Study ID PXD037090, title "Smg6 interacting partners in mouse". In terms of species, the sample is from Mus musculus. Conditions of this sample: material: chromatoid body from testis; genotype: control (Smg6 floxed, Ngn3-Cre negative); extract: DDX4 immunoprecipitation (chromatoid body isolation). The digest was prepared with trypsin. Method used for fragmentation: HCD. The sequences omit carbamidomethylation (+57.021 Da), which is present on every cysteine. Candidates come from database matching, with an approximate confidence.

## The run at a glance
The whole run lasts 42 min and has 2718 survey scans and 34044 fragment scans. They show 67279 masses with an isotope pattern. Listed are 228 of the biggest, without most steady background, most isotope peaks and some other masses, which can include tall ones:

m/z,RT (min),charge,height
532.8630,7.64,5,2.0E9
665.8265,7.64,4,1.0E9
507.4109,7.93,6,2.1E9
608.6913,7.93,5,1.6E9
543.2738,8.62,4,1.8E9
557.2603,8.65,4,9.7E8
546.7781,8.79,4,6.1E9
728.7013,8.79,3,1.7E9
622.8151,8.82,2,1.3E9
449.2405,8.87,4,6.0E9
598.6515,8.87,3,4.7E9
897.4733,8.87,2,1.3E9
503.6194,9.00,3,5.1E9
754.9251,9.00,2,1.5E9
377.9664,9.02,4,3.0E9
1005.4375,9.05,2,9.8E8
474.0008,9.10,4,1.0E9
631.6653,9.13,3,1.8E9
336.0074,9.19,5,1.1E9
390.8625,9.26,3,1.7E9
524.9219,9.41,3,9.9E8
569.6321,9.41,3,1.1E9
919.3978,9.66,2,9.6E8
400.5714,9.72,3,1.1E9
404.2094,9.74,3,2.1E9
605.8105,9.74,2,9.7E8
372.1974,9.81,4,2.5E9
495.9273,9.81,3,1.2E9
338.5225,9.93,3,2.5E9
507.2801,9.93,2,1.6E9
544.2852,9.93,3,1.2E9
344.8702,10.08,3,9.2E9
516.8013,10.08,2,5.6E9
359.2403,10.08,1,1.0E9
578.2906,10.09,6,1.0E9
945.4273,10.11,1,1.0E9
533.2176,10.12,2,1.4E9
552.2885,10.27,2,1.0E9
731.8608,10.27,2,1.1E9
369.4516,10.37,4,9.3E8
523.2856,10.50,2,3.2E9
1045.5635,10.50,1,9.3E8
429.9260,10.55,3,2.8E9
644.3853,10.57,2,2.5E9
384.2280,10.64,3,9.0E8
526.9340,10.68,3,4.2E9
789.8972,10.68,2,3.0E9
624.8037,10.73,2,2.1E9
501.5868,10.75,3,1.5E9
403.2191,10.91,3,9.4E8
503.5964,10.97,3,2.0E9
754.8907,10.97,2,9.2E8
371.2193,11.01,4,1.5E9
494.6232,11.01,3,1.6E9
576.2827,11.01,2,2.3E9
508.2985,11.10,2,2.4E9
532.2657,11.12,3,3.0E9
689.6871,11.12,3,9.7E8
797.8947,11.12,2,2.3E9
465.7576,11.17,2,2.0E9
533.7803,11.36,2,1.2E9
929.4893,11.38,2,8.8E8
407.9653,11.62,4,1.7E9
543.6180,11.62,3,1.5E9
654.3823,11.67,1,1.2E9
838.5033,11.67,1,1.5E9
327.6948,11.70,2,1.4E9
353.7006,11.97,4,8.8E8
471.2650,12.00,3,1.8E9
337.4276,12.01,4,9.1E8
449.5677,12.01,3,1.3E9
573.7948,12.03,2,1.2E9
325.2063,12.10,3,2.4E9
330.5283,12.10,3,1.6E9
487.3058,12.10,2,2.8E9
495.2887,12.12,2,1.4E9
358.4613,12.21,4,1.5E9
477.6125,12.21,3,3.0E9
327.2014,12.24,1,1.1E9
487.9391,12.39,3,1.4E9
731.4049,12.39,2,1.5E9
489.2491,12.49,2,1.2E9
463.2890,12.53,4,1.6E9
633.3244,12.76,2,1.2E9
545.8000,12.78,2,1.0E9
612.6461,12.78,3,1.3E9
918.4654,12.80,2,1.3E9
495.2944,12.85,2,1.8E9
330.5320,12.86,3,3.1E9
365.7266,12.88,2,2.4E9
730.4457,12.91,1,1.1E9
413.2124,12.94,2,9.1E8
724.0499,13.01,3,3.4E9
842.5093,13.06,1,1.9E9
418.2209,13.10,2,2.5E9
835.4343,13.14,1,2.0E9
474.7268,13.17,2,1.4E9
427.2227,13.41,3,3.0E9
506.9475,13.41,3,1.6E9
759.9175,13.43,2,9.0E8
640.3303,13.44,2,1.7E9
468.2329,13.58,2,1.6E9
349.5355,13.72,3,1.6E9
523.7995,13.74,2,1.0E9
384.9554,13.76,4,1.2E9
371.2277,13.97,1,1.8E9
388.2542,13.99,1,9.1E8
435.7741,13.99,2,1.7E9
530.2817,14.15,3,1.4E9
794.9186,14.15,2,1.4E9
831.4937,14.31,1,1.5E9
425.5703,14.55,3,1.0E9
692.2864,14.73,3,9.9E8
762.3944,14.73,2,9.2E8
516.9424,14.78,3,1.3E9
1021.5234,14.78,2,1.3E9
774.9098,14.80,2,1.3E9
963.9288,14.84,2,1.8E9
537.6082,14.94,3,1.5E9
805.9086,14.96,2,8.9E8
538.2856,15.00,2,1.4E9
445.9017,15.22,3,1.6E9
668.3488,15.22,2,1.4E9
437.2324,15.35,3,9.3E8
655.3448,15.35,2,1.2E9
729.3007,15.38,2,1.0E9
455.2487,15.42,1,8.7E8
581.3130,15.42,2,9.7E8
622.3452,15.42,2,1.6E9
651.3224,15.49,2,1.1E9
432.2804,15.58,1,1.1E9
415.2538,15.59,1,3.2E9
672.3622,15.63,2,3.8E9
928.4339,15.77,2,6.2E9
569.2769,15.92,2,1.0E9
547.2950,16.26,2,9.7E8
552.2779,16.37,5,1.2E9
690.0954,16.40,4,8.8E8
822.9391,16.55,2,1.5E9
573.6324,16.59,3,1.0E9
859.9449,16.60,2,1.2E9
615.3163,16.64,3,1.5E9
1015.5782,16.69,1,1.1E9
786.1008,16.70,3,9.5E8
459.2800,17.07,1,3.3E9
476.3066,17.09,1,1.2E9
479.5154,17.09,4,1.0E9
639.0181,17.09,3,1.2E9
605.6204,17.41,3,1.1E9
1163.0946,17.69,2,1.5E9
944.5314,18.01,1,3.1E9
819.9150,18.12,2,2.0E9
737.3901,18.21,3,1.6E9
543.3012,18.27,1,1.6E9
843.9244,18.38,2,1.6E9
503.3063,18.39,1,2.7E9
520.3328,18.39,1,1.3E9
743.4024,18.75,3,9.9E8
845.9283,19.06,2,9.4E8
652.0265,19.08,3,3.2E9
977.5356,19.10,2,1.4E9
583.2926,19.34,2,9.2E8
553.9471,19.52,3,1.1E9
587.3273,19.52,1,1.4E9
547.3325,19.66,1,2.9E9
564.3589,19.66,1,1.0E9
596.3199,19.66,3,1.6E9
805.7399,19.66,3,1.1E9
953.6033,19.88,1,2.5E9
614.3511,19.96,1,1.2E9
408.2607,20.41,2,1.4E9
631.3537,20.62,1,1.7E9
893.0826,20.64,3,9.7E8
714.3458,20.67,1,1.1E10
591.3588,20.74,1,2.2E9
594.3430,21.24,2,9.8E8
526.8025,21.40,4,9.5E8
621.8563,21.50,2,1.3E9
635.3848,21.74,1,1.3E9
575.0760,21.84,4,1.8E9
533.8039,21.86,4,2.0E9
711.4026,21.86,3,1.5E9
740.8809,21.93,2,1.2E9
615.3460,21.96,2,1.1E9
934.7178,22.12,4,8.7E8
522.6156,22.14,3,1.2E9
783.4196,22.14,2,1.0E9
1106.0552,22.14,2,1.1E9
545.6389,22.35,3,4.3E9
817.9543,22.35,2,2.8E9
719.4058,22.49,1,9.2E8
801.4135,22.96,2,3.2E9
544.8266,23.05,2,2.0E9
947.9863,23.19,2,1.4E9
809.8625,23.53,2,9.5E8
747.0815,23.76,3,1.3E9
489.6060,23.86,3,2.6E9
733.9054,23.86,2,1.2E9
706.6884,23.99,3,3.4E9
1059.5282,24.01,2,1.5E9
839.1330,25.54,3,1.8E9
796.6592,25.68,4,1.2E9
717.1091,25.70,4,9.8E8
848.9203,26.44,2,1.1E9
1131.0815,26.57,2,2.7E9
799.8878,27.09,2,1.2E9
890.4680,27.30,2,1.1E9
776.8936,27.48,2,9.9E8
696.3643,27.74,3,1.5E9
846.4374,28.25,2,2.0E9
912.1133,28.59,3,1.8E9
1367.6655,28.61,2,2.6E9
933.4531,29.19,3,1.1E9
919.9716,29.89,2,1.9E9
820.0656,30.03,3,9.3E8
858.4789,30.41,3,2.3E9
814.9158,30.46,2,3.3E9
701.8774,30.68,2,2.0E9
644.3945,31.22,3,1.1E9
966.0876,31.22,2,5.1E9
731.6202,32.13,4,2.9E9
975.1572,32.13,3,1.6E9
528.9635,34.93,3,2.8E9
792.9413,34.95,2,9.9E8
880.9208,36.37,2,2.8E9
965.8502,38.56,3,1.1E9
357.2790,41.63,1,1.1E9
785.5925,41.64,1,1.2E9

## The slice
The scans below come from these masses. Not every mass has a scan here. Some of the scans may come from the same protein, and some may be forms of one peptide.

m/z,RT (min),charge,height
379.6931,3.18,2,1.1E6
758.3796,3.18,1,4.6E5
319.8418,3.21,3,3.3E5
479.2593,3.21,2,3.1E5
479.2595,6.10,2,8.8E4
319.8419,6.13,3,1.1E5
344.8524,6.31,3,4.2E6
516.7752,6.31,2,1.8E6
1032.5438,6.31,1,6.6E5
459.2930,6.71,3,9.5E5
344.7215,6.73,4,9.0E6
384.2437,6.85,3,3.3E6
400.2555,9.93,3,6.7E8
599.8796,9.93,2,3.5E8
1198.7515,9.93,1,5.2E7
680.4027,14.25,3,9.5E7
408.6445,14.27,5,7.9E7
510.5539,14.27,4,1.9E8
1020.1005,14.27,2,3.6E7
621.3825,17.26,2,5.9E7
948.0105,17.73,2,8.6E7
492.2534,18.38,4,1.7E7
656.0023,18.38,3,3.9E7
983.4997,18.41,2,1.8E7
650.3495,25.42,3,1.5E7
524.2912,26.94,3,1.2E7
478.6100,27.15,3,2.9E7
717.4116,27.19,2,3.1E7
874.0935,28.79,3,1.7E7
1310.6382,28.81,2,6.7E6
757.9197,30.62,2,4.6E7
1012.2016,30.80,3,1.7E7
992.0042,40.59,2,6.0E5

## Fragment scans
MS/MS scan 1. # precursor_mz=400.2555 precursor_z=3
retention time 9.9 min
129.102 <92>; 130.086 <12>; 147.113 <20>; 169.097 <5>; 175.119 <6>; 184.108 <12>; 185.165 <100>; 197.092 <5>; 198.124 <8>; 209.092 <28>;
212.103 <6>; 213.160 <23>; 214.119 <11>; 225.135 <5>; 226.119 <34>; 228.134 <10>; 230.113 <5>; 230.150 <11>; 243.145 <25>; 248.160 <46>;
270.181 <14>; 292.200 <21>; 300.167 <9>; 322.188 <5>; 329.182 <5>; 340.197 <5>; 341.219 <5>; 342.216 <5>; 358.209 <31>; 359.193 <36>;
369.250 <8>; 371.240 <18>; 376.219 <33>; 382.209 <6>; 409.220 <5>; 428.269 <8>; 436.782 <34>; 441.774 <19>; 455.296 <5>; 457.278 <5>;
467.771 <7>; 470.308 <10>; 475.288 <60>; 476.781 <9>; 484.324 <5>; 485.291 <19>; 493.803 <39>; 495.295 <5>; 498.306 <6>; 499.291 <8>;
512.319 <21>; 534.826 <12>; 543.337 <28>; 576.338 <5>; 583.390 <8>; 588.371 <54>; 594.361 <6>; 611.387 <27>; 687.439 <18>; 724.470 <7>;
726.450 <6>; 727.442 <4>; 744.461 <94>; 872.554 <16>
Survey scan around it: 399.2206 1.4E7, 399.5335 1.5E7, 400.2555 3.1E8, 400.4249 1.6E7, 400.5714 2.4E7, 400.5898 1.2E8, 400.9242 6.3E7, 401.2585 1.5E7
Peak identities: 147.113: y1+ +K; 248.160: y2+ +T; 376.219: y3+ +Q; 475.288: y4+ +V; 588.371: y5+ +L; 687.439: y6+ +V; 744.461: y7+ +G; 872.554: y8+ +K; 436.782: y8++; 493.803: y9++ +N; 543.337: y10++ +V; 213.160: b2+ +LV; 455.296: b4+ +NK; 512.319: b5+ +G; 611.387: b6+ +V; 724.470: b7+ +L; 129.102: y1-H2O+; 130.086: y1-NH3+; 230.150: y2-H2O+; 358.209: y3-H2O+; 359.193: y3-NH3+; 457.278: y4-H2O+; 726.450: y7-H2O+; 428.269: y8-NH3++; 485.291: y9-NH3++; 534.826: y10-NH3++; 495.295: b5-NH3+; 594.361: b6-NH3+; 185.165: a2+; 484.324: a5+; 583.390: a6+; 212.103: QT-H2O internal; 214.119: VN internal; 228.134: VQ internal; 230.113: QT internal; 243.145: NK internal; 270.181: GVL internal; 300.167: NKG internal; 329.182: VQT internal; 341.219: LVQ internal; 342.216: VNK internal; 369.250: GVLV internal
Hits:
#1 LVNKGVLVQTK (99%)

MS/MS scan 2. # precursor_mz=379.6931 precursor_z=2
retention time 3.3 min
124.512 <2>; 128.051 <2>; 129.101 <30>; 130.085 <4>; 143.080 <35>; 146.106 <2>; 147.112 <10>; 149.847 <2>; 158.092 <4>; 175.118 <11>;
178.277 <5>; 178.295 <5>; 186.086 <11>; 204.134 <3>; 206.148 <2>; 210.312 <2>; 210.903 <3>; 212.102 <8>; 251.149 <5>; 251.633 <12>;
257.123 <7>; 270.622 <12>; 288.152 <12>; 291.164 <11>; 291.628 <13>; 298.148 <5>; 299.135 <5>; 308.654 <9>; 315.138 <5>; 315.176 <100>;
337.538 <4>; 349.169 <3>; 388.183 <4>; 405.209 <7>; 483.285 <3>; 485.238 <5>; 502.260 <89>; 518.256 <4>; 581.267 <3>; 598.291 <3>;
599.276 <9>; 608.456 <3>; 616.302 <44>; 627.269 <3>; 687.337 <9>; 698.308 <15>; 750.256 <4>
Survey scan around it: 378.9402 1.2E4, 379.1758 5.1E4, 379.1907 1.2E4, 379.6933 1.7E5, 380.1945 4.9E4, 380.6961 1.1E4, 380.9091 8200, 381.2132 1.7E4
Peak identities: 147.112: y1+ +K; 204.134: y2+ +G; 291.164: y3+ +S; 405.209: y4+ +N; 502.260: y5+ +P; 251.633: y5++; 616.302: y6+ +N; 308.654: y6++; 687.337: y7+ +A; 143.080: b2+ +AA; 257.123: b3+ +N; 129.101: y1-H2O+; 130.085: y1-NH3+; 388.183: y4-NH3+; 485.238: y5-NH3+; 598.291: y6-H2O+; 599.276: y6-NH3+; 158.092: AN-CO internal; 186.086: AN internal; 212.102: NP internal; 299.135: PNS internal
Hits:
#1 AANPNSGK (99%)

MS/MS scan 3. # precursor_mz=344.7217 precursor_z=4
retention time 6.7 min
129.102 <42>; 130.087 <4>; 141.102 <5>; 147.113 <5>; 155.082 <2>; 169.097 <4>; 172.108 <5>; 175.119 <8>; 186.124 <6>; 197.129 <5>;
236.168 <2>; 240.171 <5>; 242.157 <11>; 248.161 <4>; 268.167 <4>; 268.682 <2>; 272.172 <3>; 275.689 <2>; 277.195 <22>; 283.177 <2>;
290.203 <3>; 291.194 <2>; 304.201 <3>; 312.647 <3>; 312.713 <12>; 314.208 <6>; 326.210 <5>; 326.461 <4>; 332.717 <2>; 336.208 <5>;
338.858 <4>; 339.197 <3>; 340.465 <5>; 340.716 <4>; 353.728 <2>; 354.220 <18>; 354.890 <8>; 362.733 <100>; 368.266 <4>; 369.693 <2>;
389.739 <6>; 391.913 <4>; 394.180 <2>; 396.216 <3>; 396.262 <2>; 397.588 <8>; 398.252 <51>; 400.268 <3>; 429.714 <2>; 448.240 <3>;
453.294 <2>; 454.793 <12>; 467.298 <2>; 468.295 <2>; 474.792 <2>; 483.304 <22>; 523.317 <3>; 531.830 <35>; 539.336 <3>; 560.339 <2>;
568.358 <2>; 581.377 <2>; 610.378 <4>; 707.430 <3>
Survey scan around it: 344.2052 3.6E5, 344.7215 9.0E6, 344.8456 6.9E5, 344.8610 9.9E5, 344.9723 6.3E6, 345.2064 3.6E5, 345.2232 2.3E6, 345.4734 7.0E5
Peak identities: 175.119: y1+ +R; 272.172: y2+ +P; 400.268: y3+ +K; 314.208: y5++ +AR; 362.733: y6++ +P; 242.157: y6+++; 398.252: y7++ +A; 454.793: y8++ +L; 483.304: y9++ +G; 531.830: y10++ +P; 354.890: y10+++; 397.588: y11+++ +K; 186.124: b2+ +GK; 468.295: b5+ +KPG; 581.377: b6+ +L; 291.194: b6++; 326.210: b10+++; 610.378: y5-NH3+; 707.430: y6-NH3+; 354.220: y6-NH3++; 389.739: y7-NH3++; 474.792: y9-NH3++; 523.317: y10-NH3++; 169.097: b2-NH3+; 340.465: precursor-NH3++++; 155.082: PG internal; 268.167: PGL internal; 283.177: KPG internal; 396.262: KPGL internal; 453.294: PARK internal; 340.716: precursor-NH3++++ isotope
Hits:
#1 GKKPGLAPARKPR (99%)

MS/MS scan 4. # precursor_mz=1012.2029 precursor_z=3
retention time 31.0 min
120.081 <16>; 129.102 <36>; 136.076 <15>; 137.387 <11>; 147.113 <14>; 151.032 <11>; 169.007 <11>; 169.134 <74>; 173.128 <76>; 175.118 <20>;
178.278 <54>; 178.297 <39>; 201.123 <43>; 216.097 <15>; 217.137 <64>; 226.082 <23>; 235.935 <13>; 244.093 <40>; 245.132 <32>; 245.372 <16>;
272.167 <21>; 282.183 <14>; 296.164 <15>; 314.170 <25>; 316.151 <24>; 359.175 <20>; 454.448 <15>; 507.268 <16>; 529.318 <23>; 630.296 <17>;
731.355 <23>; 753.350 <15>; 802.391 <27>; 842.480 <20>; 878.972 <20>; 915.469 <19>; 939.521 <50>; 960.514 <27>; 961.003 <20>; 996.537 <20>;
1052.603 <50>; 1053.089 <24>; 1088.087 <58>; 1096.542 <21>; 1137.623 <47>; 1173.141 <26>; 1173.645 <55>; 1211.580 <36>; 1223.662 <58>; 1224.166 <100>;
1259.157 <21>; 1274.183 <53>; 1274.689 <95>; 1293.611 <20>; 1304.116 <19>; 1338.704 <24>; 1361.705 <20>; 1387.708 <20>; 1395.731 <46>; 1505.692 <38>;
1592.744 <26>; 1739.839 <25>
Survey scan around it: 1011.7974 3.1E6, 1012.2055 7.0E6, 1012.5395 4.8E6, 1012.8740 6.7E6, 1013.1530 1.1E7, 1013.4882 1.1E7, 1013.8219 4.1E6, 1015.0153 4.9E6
Peak identities: 175.118: y1+ +R; 272.167: y2+ +P; 529.318: y4+ +EK; 842.480: y7+ +ALE; 939.521: y8+ +P; 1052.603: y9+ +L; 878.972: y15++; 960.514: y16++ +Y; 1088.087: y19++ +ALA; 1137.623: y20++ +V; 1173.141: y21++ +A; 1223.662: y22++ +T; 1274.183: y23++ +T; 1338.704: y24++ +E; 1395.731: y25++ +N; 245.132: b2+ +LM; 359.175: b3+ +N; 217.137: a2+; 314.170: ALE internal; 136.076: imm(Y); 1173.645: y21++ isotope; 1224.166: y22++ isotope; 1274.689: y23++ isotope
Hits:
#1 LMNETTAVALAYGIYKQDLPALEEKPR (99%)

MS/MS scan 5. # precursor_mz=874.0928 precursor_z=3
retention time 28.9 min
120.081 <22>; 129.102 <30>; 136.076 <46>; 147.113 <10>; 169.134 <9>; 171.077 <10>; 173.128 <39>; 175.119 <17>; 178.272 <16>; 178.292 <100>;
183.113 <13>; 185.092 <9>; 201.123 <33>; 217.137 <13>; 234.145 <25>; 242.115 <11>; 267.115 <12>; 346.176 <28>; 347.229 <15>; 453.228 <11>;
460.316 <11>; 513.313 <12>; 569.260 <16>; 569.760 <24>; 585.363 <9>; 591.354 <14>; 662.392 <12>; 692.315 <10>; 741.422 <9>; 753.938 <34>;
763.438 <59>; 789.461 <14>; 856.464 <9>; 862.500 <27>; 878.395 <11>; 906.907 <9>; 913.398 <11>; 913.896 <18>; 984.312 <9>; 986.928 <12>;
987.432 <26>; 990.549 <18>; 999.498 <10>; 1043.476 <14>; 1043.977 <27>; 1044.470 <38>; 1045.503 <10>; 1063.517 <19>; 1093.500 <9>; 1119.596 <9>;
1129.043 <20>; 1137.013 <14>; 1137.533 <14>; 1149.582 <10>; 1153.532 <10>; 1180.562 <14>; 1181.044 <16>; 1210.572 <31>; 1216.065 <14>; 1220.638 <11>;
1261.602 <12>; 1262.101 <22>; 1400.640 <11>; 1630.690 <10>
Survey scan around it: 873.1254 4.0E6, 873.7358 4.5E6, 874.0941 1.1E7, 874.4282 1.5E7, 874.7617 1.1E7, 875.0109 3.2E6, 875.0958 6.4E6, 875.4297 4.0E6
Peak identities: 147.113: y1+ +K; 234.145: y2+ +S; 347.229: y3+ +L; 460.316: y4+ +L; 591.354: y5+ +M; 662.392: y6+ +A; 763.438: y7+ +T; 862.500: y8+ +V; 990.549: y9+ +Q; 1119.596: y10+ +E; 1220.638: y11+ +T; 1063.517: y18++; 1129.043: y19++ +M; 1210.572: y20++ +Y; 201.123: b2+ +VT; 1400.640: b11+; 1630.690: b13+ +TE; 1137.533: b19++; 129.102: y1-H2O+; 183.113: b2-H2O+; 346.176: b3-H2O+; 173.128: a2+; 120.081: imm(F); 136.076: imm(Y)
Hits:
#1 VTYMEEERNFTTEQVTAMLLSK (99%)

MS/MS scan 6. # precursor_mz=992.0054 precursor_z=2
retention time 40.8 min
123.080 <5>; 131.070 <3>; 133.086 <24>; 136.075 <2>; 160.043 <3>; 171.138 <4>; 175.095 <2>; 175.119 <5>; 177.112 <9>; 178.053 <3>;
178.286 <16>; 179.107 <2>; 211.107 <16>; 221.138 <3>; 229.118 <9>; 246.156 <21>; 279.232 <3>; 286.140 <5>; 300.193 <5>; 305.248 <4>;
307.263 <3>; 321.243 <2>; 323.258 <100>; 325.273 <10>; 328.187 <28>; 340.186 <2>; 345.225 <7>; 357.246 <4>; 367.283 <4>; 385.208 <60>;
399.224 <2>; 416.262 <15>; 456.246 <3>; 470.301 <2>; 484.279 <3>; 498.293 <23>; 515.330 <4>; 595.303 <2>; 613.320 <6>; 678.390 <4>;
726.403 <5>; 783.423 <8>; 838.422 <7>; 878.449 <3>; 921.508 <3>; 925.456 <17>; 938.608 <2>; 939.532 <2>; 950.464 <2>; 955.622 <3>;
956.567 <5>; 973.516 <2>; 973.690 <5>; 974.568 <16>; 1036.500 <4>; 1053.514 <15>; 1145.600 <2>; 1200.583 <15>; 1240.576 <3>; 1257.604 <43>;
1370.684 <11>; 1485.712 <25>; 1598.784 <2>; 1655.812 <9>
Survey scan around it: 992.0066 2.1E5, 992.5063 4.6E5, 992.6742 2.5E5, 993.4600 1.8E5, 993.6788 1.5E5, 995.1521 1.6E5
Peak identities: 175.119: y1+ +R; 246.156: y2+ +A; 345.225: y3+ +V; 416.262: y4+ +A; 515.330: y5+ +V; 678.390: y6+ +Y; 838.422: y7+ +C; 925.456: y8+ +S; 1053.514: y9+ +Q; 1200.583: y10+ +F; 1257.604: y11+ +G; 1370.684: y12+ +L; 1485.712: y13+ +D; 1655.812: y15+ +GI; 229.118: b2+ +(ac)-SV; 328.187: b3+ +V; 385.208: b4+ +G; 498.293: b5+ +I; 613.320: b6+ +D; 726.403: b7+ +L; 783.423: b8+ +G; 1240.576: y11-NH3+; 211.107: b2-H2O+; 595.303: b6-H2O+; 300.193: a3+; 470.301: a5+; 286.140: GID internal; 399.224: GIDL internal; 136.075: imm(Y)
Hits:
#1 (ac)-SVVGIDLGFQSCYVAVAR (99%)

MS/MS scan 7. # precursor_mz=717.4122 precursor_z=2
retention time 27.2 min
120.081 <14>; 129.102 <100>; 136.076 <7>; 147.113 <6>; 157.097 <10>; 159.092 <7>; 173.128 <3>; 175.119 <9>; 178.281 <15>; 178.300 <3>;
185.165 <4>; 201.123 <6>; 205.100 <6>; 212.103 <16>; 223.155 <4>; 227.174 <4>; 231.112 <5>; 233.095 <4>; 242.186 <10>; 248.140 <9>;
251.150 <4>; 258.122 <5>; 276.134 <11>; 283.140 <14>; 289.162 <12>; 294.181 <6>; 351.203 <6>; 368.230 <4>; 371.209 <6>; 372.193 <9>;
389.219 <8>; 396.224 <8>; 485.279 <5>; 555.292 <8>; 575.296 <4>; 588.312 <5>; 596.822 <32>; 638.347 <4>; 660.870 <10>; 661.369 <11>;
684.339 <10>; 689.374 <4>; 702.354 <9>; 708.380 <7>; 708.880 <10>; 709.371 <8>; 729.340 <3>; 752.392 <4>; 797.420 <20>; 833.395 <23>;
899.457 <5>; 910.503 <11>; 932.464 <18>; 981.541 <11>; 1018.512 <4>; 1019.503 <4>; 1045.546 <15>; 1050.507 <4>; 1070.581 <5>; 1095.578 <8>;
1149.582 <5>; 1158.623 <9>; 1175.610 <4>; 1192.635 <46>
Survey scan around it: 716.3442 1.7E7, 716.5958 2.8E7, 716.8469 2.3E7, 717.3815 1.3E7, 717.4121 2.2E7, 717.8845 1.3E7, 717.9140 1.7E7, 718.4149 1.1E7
Peak identities: 147.113: y1+ +K; 294.181: y2+ +F; 555.292: y4+ +NF; 684.339: y5+ +E; 797.420: y6+ +L; 910.503: y7+ +I; 981.541: y8+ +A; 1095.578: y9+ +N; 1192.635: y10+ +P; 596.822: y10++; 660.870: y11++ +K; 242.186: b2+ +IK; 129.102: y1-H2O+; 1175.610: y10-NH3+; 588.312: y10-NH3++; 283.140: PNA internal; 396.224: PNAI internal; 638.347: PNAILE internal; 120.081: imm(F); 661.369: y11++ isotope
Hits:
#1 IKPNAILENFFK (99%)
Apparently also in the isolation window: QFILVMNALDNR [z=2] - 175.119: y1+; 276.134: b2+; 289.162: y2+; 389.219: b3+; 702.354: y6+; 833.395: y7+; 932.464: y8+; 1045.546: y9+; 1158.623: y10+

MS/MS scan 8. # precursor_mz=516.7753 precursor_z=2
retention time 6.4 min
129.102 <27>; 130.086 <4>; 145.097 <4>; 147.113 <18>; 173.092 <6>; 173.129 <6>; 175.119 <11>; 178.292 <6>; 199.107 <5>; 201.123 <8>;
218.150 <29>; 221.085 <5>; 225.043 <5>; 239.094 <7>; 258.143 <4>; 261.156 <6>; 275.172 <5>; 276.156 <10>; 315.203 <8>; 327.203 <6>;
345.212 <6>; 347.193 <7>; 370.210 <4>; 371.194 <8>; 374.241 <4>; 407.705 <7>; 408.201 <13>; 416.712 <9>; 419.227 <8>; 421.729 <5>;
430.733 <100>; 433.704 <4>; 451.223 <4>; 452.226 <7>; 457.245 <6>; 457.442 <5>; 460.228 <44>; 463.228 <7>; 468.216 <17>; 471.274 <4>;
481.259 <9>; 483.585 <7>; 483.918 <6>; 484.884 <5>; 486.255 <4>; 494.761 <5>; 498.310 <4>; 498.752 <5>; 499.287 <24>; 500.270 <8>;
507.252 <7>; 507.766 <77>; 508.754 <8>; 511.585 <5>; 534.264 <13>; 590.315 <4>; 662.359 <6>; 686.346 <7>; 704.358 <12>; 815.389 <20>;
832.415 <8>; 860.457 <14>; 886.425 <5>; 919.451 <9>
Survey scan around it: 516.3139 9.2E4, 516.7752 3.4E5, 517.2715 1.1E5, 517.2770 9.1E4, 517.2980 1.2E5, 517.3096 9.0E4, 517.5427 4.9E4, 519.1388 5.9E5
Peak identities: 175.119: y1+ +R; 463.228: y5+; 534.264: y6+ +A; 662.359: y7+ +K; 860.457: y9+ +PT; 430.733: y9++; 481.259: y10++ +T; 173.092: b2+ +AT; 371.194: b4+ +PT; 499.287: b5+ +K; 421.729: y9-H2O++; 145.097: a2+; 507.766: precursor-H2O++; 327.203: PTK internal
Hits:
#1 ATPTKASGSGR (99%)

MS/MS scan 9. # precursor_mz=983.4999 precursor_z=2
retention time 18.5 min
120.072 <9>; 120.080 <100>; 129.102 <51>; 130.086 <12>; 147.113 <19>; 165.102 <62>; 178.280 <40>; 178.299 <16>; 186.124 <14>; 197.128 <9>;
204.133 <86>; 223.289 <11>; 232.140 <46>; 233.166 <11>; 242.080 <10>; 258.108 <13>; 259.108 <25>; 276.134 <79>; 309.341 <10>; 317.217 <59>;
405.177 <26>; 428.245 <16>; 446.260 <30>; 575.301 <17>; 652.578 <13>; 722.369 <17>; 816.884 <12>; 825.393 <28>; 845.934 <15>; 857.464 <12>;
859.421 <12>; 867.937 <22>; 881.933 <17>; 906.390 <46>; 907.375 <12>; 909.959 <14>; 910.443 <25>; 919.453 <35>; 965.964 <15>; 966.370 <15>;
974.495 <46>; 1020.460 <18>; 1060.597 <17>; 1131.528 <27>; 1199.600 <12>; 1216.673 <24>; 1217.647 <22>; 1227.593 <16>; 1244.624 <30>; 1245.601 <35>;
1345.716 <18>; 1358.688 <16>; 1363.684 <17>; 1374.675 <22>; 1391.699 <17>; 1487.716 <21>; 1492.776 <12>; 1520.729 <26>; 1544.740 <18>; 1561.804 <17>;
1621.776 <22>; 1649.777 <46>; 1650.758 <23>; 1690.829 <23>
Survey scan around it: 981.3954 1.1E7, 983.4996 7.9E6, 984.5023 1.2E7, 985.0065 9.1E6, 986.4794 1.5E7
Peak identities: 147.113: y1+ +K; 204.133: y2+ +G; 317.217: y3+ +L; 446.260: y4+ +E; 575.301: y5+ +E; 722.369: y6+ +F; 1060.597: y9+ +PKL; 1561.804: y13+; 845.934: y14++ +E; 909.959: y15++ +Q; 276.134: b2+ +FQ; 405.177: b3+ +E; 906.390: b7+; 1131.528: b9+ +PK; 1244.624: b10+ +L; 1391.699: b11+ +F; 1520.729: b12+ +E; 1649.777: b13+ +E; 825.393: b13++; 881.933: b14++ +L; 910.443: b15++ +G; 129.102: y1-H2O+; 130.086: y1-NH3+; 186.124: y2-H2O+; 428.245: y4-H2O+; 259.108: b2-NH3+; 1227.593: b10-NH3+; 1374.675: b11-NH3+; 816.884: b13-NH3++; 1621.776: a13+; 974.495: precursor-H2O++; 258.108: QE internal; 120.080: imm(F)
Hits:
#1 FQESEERPKLFEELGK (99%)

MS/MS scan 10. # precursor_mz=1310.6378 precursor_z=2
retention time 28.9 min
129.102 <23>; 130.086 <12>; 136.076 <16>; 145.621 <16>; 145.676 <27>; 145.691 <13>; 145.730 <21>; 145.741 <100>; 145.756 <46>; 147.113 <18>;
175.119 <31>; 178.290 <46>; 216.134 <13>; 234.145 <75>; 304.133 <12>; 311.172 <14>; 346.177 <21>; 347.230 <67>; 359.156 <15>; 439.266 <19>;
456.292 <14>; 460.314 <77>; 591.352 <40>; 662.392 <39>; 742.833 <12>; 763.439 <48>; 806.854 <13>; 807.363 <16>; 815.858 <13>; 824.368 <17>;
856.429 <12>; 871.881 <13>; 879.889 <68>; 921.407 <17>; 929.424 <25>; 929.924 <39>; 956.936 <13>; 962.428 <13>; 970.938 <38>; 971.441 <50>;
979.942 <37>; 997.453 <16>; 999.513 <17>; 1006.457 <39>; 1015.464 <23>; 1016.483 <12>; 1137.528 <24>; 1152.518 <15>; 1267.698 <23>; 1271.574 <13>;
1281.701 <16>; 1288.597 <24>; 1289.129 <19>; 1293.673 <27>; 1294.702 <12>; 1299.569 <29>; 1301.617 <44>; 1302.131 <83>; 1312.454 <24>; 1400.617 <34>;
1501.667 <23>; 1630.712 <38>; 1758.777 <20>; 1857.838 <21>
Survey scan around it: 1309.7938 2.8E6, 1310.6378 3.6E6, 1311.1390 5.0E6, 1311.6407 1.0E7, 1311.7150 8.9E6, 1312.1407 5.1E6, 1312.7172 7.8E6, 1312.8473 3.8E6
Same neutral mass as scan 5, in a different charge state and at about the same time. Shared peaks include that scan's b19++, y1+, y2+, y3+, y4+, y5+, y6+ and y7+.
Peak identities: 147.113: y1+ +K; 234.145: y2+ +S; 347.230: y3+ +L; 460.314: y4+ +L; 591.352: y5+ +M; 662.392: y6+ +A; 763.439: y7+ +T; 1299.569: b10+; 1400.617: b11+ +T; 1501.667: b12+ +T; 1630.712: b13+ +E; 815.858: b13++; 1758.777: b14+ +Q; 879.889: b14++; 1857.838: b15+ +V; 929.424: b15++; 979.942: b16++ +T; 1015.464: b17++ +A; 1137.528: b19++ +ML; 129.102: y1-H2O+; 130.086: y1-NH3+; 216.134: y2-H2O+; 346.177: b3-H2O+; 806.854: b13-H2O++; 970.938: b16-H2O++; 971.441: b16-NH3++; 1006.457: b17-H2O++; 1271.574: a10+; 1302.131: precursor-NH3++; 304.133: TAM internal; 359.156: TEQ internal; 136.076: imm(Y); 807.363: b13-H2O++ isotope; 929.924: b15++ isotope
Hits:
#1 VTYMEEERNFTTEQVTAMLLSK (99%)

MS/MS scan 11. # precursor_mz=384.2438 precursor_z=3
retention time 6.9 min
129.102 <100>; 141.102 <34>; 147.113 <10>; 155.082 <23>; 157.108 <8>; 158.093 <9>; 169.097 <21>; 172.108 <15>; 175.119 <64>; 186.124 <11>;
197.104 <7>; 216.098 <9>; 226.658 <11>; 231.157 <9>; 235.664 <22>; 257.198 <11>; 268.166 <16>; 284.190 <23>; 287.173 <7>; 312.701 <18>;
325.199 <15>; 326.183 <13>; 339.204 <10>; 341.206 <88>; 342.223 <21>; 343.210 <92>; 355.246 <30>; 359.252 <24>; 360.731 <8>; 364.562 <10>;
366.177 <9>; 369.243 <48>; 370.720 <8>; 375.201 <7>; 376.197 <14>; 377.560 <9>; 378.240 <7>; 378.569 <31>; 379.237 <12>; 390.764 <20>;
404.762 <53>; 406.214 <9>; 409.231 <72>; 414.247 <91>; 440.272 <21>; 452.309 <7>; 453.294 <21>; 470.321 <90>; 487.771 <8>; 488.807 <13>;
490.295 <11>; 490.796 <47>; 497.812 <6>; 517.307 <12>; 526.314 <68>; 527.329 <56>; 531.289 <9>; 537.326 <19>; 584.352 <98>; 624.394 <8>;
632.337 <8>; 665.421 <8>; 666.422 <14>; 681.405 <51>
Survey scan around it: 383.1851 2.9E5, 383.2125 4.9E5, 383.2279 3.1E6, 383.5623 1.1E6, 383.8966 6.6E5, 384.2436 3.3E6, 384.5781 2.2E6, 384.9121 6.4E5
Peak identities: 175.119: y1+ +R; 343.210: y3+ +PA; 172.108: y3++; 414.247: y4+ +A; 527.329: y5+ +L; 584.352: y6+ +G; 681.405: y7+ +P; 341.206: y7++; 497.812: y10++ +GKK; 342.223: b3+ +RGK; 470.321: b4+ +K; 235.664: b4++; 284.190: b5++ +P; 624.394: b6+ +G; 312.701: b6++; 369.243: b7++ +L; 404.762: b8++ +A; 488.807: b10++ +PA; 157.108: y1-H2O+; 158.093: y1-NH3+; 326.183: y3-NH3+; 197.104: b2-NH3+; 325.199: b3-NH3+; 452.309: b4-H2O+; 226.658: b4-H2O++; 360.731: b7-NH3++; 378.240: precursor-H2O+++; 378.569: precursor-NH3+++; 141.102: AP-CO internal; 155.082: PG internal; 169.097: AP internal; 186.124: GK internal; 257.198: KK internal; 268.166: PGL internal; 339.204: PGLA internal
Hits:
#1 RGKKPGLAPAR (99%)

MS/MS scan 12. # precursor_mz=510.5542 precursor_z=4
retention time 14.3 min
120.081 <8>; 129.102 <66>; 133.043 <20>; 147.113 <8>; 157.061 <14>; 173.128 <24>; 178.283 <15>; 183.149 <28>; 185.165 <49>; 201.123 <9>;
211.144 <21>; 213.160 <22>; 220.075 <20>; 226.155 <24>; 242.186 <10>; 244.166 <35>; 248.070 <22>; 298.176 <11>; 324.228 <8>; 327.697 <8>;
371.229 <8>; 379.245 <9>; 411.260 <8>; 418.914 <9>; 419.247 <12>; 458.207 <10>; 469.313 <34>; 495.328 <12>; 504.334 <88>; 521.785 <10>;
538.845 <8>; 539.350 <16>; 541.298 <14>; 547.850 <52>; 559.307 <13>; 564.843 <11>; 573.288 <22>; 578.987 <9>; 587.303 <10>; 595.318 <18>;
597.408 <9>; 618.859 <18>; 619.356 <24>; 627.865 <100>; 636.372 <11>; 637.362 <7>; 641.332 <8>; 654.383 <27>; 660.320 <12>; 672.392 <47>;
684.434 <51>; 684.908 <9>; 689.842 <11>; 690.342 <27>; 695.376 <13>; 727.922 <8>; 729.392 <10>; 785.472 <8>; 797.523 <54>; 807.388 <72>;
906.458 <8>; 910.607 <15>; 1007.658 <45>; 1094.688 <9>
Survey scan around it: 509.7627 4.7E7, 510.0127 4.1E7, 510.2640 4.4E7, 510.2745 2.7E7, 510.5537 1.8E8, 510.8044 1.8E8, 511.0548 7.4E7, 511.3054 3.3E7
Peak identities: 147.113: y1+ +K; 244.166: y2+ +P; 469.313: y4+ +PK; 597.408: y5+ +K; 684.434: y6+ +S; 797.523: y7+ +I; 910.607: y8+ +I; 1007.658: y9+ +P; 504.334: y9++; 1094.688: y10+ +S; 547.850: y10++; 627.865: y11++ +C; 418.914: y11+++; 727.922: y13++ +SI; 242.186: b2+ +IK; 371.229: b3+ +E; 672.392: b6+ +LTS; 785.472: b7+ +I; 129.102: y1-H2O+; 226.155: y2-H2O+; 495.328: y9-H2O++; 538.845: y10-H2O++; 618.859: y11-H2O++; 619.356: y11-NH3++; 654.383: b6-H2O+; 327.697: b6-H2O++; 173.128: SI-CO internal; 183.149: PI-CO internal; 201.123: SI internal; 211.144: PI internal; 220.075: CS-CO internal; 248.070: CS internal; 298.176: SPI internal; 324.228: PII internal; 411.260: SPII internal; 458.207: ICSP internal; 133.043: imm(C(cam)); 419.247: y11+++ isotope
Hits:
#1 IKELTSICSPIISKPKPK (99%)

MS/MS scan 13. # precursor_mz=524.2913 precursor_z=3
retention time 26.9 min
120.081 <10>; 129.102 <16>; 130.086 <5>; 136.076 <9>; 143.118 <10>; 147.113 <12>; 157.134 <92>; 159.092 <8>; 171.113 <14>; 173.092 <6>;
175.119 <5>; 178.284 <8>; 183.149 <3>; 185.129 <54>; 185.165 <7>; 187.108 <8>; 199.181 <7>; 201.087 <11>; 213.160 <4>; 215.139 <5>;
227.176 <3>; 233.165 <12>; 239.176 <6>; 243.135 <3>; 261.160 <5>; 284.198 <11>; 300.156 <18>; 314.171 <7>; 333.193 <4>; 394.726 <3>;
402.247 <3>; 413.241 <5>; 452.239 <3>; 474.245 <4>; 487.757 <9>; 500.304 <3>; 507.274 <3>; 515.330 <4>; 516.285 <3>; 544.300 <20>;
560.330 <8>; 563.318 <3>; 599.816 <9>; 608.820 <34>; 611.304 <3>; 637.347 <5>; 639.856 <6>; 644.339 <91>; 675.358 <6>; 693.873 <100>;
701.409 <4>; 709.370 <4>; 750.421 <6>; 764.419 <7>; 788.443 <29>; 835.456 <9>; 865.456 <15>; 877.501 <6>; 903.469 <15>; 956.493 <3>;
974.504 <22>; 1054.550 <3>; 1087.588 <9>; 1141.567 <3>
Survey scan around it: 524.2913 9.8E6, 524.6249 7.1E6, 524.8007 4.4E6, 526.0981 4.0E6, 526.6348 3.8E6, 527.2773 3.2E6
Peak identities: 147.113: y1+ +K; 333.193: y2+ +W; 560.330: y4+ +RA; 675.358: y5+ +D; 788.443: y6+ +L; 394.726: y6++; 903.469: y7+ +D; 452.239: y7++; 974.504: y8+ +A; 487.757: y8++; 1087.588: y9+ +L; 544.300: y9++; 608.820: y10++ +E; 644.339: y11++ +A; 693.873: y12++ +V; 750.421: y13++ +L; 185.129: b2+ +AL; 284.198: b3+ +V; 129.102: y1-H2O+; 130.086: y1-NH3+; 956.493: y8-H2O+; 599.816: y10-H2O++; 157.134: a2+; 143.118: VA-CO internal; 171.113: VA internal; 173.092: AE-CO internal; 185.165: LV-CO internal; 201.087: AE internal; 213.160: LV internal; 215.139: EL-CO internal; 243.135: EL internal; 300.156: VAE internal; 314.171: AEL internal; 413.241: LVAE internal; 159.092: imm(W)
Hits:
#1 ALVAELADLDRAWK (99%)

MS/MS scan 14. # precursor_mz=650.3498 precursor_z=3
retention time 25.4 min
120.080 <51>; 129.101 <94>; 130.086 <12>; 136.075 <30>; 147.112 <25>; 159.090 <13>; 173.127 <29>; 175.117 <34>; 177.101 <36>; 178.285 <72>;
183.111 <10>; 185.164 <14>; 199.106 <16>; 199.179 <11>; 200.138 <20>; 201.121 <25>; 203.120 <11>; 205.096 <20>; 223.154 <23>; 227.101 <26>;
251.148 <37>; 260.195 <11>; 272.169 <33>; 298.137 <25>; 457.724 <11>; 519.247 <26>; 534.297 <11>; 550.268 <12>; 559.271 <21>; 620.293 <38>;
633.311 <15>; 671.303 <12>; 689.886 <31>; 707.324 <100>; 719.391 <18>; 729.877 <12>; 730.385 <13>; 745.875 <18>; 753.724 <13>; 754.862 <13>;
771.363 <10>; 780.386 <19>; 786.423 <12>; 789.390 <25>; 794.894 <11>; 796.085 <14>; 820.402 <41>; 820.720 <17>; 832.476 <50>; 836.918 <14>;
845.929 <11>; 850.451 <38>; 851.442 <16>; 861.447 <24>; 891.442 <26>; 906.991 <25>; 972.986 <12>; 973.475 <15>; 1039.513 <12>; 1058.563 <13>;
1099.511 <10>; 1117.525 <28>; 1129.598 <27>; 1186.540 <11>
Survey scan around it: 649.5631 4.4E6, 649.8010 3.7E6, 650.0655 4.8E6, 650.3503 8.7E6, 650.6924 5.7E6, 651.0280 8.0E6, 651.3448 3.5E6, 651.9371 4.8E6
Peak identities: 175.117: y1+ +R; 519.247: y4+ +SQE; 620.293: y5+ +T; 707.324: y6+ +S; 820.402: y7+ +L; 891.442: y8+ +A; 559.271: y10++ +PE; 205.096: b2+ +GF; 832.476: b8+; 550.268: y10-H2O++; 177.101: a2+; 298.137: PEA internal; 120.080: imm(F)
Hits:
#1 GFSVSKLIPEALSTSQER (90%)

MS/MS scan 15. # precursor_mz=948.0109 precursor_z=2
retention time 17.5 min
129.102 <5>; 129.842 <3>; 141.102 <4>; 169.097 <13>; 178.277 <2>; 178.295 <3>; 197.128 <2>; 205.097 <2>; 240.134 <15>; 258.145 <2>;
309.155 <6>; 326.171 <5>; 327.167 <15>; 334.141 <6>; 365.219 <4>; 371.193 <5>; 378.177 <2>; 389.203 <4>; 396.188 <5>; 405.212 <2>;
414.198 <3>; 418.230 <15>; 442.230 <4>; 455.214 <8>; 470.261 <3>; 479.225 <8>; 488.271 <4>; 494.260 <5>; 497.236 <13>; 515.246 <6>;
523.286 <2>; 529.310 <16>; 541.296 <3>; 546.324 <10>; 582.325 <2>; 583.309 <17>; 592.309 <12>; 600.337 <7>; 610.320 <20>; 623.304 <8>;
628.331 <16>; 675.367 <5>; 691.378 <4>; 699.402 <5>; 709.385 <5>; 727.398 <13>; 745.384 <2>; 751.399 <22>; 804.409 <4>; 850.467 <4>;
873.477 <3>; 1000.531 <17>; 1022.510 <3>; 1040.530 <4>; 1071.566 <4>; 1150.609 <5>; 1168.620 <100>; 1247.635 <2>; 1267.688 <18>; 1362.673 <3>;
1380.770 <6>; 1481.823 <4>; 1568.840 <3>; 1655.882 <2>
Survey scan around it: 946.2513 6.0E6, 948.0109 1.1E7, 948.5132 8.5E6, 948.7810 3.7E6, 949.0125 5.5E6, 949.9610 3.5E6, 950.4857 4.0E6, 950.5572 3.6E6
Peak identities: 418.230: y4+; 546.324: y5+ +K; 675.367: y6+ +E; 804.409: y7+ +E; 1000.531: y9+ +PV; 1071.566: y10+ +A; 1168.620: y11+ +P; 1267.688: y12+ +V; 1380.770: y13+ +L; 1481.823: y14+ +T; 1568.840: y15+ +S; 1655.882: y16+ +S; 169.097: b2+ +PA; 240.134: b3+ +A; 327.167: b4+ +S; 414.198: b5+ +S; 515.246: b6+ +T; 628.331: b7+ +L; 727.398: b8+ +V; 129.102: y1-H2O+; 1150.609: y11-H2O+; 309.155: b4-H2O+; 396.188: b5-H2O+; 497.236: b6-H2O+; 610.320: b7-H2O+; 709.385: b8-H2O+; 141.102: a2+; 600.337: a7+; 699.402: a8+; 197.128: VP internal; 258.145: EK internal; 326.171: PVE internal; 365.219: VPAP internal; 389.203: SSTL internal; 442.230: EKPS internal; 455.214: PVEE internal; 494.260: PAPVE internal; 583.309: PVEEK internal; 623.304: PAPVEE internal
Hits:
#1 PAASSTLVPAPVEEKPSSK (99%)

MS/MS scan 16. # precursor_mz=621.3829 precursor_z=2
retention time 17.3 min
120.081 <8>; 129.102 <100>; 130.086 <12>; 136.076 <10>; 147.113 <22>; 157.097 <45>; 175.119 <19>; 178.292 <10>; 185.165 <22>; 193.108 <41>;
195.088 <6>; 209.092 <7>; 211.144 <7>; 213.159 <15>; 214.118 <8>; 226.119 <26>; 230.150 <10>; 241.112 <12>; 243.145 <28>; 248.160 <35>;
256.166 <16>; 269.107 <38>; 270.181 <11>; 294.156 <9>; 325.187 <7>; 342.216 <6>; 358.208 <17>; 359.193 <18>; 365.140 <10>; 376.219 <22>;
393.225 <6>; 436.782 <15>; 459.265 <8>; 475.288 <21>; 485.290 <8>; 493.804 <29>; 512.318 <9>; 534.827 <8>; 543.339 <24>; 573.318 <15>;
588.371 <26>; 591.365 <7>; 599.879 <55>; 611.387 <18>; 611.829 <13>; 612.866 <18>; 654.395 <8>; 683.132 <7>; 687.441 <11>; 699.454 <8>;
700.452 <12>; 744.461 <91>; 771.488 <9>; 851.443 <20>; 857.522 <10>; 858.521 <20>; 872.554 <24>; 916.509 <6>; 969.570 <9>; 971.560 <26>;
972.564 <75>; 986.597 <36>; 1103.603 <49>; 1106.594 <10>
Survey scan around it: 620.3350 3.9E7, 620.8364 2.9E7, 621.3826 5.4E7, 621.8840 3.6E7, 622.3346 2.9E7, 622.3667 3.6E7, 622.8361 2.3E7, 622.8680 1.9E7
Compared with scan 1, the neutral mass is about 43.01 Da heavier. Recurring here: scan 1's y4+, y5+, y6+, y7+, y8+, y8++, y9++ and y10++. Moved by the same mass: that scan's b2+ to 256.166, b6+ to 654.395.
Peak identities: 147.113: y1+ +K; 248.160: y2+ +T; 376.219: y3+ +Q; 475.288: y4+ +V; 588.371: y5+ +L; 687.441: y6+ +V; 744.461: y7+ +G; 872.554: y8+ +K; 436.782: y8++; 986.597: y9+ +N; 493.804: y9++; 543.339: y10++ +V; 157.097: b1+ +(carb)-L; 256.166: b2+ +V; 654.395: b6+; 130.086: y1-NH3+; 230.150: y2-H2O+; 358.208: y3-H2O+; 359.193: y3-NH3+; 969.570: y9-NH3+; 485.290: y9-NH3++; 534.827: y10-NH3++; 129.102: a1+; 342.216: a3+; 612.866: precursor-NH3++; 185.165: VL-CO internal; 213.159: VL internal; 214.118: VN internal; 243.145: NK internal; 270.181: GVL internal
Hits:
#1 (carb)-LVNKGVLVQTK (90%)

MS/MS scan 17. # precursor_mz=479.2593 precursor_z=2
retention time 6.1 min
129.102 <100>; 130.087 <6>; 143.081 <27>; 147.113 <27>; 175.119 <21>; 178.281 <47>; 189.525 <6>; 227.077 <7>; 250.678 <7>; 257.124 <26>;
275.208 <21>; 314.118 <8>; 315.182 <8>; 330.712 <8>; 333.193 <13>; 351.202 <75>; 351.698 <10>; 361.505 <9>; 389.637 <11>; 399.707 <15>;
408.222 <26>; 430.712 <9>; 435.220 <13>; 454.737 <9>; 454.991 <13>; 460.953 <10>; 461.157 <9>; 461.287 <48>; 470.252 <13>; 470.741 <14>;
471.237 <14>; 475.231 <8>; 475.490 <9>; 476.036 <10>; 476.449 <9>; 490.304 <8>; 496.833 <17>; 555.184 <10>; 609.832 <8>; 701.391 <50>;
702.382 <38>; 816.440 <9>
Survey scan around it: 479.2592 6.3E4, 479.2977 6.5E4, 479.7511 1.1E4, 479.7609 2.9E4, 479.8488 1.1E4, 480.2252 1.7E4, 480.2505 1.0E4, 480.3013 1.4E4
Relative to scan 2, the neutral mass is about 199.13 Da heavier. The peaks in common include that scan's b2+, b3+ and y1+. Shifted by that mass, divided by the ion's charge: scan 2's y5+ to 701.391 (y7+ here), y5++ to 351.202 (y7++ here), y6++ to 408.222 (y8++ here).
Peak identities: 147.113: y1+ +K; 701.391: y7+; 351.202: y7++; 408.222: y8++ +N; 143.081: b2+ +AA; 257.124: b3+ +N; 129.102: y1-H2O+; 130.087: y1-NH3+; 399.707: y8-NH3++; 470.252: precursor-H2O++; 470.741: precursor-NH3++
Hits:
#1 AANPNSGKAK (90%)

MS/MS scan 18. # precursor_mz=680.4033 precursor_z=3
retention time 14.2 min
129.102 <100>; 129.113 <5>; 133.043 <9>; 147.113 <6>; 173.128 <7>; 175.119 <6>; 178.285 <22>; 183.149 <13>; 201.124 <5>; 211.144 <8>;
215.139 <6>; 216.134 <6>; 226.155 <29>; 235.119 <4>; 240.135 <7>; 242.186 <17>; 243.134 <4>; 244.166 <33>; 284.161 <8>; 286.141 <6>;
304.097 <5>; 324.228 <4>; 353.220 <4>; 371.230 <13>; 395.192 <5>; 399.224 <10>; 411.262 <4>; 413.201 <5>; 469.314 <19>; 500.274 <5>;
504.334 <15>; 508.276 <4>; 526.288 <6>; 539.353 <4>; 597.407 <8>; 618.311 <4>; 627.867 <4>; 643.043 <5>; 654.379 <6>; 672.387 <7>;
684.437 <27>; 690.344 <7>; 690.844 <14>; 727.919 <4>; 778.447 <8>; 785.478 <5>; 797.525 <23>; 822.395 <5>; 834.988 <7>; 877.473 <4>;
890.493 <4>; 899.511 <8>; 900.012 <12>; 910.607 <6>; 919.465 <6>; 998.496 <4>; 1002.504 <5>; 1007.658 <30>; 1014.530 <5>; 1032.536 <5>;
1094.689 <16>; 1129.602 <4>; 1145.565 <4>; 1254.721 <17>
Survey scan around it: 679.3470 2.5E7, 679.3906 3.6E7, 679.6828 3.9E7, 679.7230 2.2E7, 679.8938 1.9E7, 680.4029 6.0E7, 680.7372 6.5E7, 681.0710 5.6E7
Same neutral mass as scan 12, at another charge and at about the same time. Shared peaks include that scan's y6+, y7+, y8+, y9+, y9++, y10+, y11++ and y13++.
Peak identities: 147.113: y1+ +K; 244.166: y2+ +P; 469.314: y4+ +PK; 597.407: y5+ +K; 684.437: y6+ +S; 797.525: y7+ +I; 910.607: y8+ +I; 1007.658: y9+ +P; 504.334: y9++; 1094.689: y10+ +S; 1254.721: y11+ +C; 627.867: y11++; 727.919: y13++ +SI; 778.447: y14++ +T; 834.988: y15++ +L; 899.511: y16++ +E; 242.186: b2+ +IK; 371.230: b3+ +E; 672.387: b6+ +LTS; 785.478: b7+ +I; 1032.536: b9+ +CS; 1129.602: b10+ +P; 129.102: y1-H2O+; 226.155: y2-H2O+; 353.220: b3-H2O+; 654.379: b6-H2O+; 1014.530: b9-H2O+; 173.128: SI-CO internal; 183.149: PI-CO internal; 201.124: SI internal; 211.144: PI internal; 215.139: LT internal; 216.134: SK internal; 243.134: EL internal; 324.228: PII internal; 411.262: SPII internal; 539.353: PIISK internal; 133.043: imm(C(cam)); 900.012: y16++ isotope
Hits:
#1 IKELTSICSPIISKPKPK (99%)

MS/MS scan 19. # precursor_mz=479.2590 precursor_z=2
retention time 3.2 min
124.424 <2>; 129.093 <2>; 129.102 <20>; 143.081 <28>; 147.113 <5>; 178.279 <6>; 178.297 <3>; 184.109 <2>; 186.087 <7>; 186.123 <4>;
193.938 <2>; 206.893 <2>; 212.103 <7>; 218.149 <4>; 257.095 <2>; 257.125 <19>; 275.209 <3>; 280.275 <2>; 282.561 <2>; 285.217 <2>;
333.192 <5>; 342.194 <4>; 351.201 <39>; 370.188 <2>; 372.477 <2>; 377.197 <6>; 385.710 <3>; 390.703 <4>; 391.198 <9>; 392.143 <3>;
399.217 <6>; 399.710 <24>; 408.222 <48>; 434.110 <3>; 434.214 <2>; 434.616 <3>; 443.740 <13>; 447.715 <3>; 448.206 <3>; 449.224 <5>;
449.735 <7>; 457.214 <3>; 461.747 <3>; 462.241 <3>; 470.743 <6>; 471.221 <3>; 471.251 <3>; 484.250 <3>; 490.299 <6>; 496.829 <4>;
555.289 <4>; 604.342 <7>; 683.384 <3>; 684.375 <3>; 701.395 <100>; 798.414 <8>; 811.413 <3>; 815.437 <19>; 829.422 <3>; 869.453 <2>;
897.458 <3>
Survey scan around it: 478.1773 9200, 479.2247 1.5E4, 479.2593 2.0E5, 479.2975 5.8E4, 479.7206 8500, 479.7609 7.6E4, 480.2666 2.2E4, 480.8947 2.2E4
Same precursor as scan 17, but 3 min earlier. Recurring here: scan 17's b2+, b3+, y1+, y7+, y7++ and y8++.
Peak identities: 147.113: y1+ +K; 218.149: y2+ +A; 490.299: y5+ +SGK; 604.342: y6+ +N; 701.395: y7+ +P; 351.201: y7++; 815.437: y8+ +N; 408.222: y8++; 443.740: y9++ +A; 143.081: b2+ +AA; 257.125: b3+ +N; 811.413: b9+; 129.102: y1-H2O+; 683.384: y7-H2O+; 684.375: y7-NH3+; 342.194: y7-H2O++; 798.414: y8-NH3+; 399.217: y8-H2O++; 399.710: y8-NH3++; 869.453: y9-NH3+; 470.743: precursor-NH3++; 184.109: NP-CO internal; 186.087: AN internal; 186.123: GK internal; 212.103: NP internal; 484.250: PNSGK internal; 555.289: PNSGKA internal
Hits:
#1 AANPNSGKAK (99%)

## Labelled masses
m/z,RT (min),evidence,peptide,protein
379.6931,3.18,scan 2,AANPNSGK,H1-6
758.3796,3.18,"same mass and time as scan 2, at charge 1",AANPNSGK,H1-6
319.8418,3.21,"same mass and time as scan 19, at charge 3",AANPNSGKAK,H1-6
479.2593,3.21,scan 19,AANPNSGKAK,H1-6
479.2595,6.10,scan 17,AANPNSGKAK,H1-6
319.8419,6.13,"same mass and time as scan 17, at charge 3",AANPNSGKAK,H1-6
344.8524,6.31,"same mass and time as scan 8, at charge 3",ATPTKASGSGR,H1-6
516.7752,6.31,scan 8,ATPTKASGSGR,H1-6
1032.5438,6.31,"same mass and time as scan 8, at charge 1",ATPTKASGSGR,H1-6
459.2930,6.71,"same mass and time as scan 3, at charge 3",GKKPGLAPARKPR,H1-6
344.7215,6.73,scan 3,GKKPGLAPARKPR,H1-6
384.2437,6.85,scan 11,RGKKPGLAPAR,H1-6
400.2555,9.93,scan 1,LVNKGVLVQTK,H1-6
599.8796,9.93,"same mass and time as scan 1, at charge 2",LVNKGVLVQTK,H1-6
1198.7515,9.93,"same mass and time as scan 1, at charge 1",LVNKGVLVQTK,H1-6
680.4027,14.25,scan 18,IKELTSICSPIISKPKPK,Hspa4
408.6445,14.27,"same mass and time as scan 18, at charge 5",IKELTSICSPIISKPKPK,Hspa4
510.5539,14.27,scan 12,IKELTSICSPIISKPKPK,Hspa4
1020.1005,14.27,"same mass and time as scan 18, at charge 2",IKELTSICSPIISKPKPK,Hspa4
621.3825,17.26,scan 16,(carb)-LVNKGVLVQTK,H1-6
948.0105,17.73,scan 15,PAASSTLVPAPVEEKPSSK,a variant or close relative of H1-6
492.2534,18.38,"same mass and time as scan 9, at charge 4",FQESEERPKLFEELGK,Hspa4
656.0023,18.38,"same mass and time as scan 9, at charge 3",FQESEERPKLFEELGK,Hspa4
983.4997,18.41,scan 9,FQESEERPKLFEELGK,Hspa4
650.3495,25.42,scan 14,GFSVSKLIPEALSTSQER,H1-6
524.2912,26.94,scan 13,ALVAELADLDRAWK,Smc1b
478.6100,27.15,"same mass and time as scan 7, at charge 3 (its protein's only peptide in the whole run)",IKPNAILENFFK,Cers3 (rests on one peptide)
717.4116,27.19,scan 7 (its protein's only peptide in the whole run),IKPNAILENFFK,Cers3 (rests on one peptide)
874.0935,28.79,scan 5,VTYMEEERNFTTEQVTAMLLSK,Hspa4
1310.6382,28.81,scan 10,VTYMEEERNFTTEQVTAMLLSK,Hspa4
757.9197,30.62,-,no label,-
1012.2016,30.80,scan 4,LMNETTAVALAYGIYKQDLPALEEKPR,Hspa4
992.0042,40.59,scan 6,(ac)-SVVGIDLGFQSCYVAVAR,Hspa4

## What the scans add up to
- Scans 1, 2, 3, 8, 11, 14, 15, 16, 17 and 19: 8 peptides of Histone H1t (H1-6, Q07133) or of its close relatives.
- Scans 4, 5, 6, 9, 10, 12 and 18: 5 peptides of Heat shock 70 kDa protein 4 (Hspa4, Q61316). These scans cover residues 2-19, 103-124, 170-196, 690-705 and 773-790 of its 841 residues.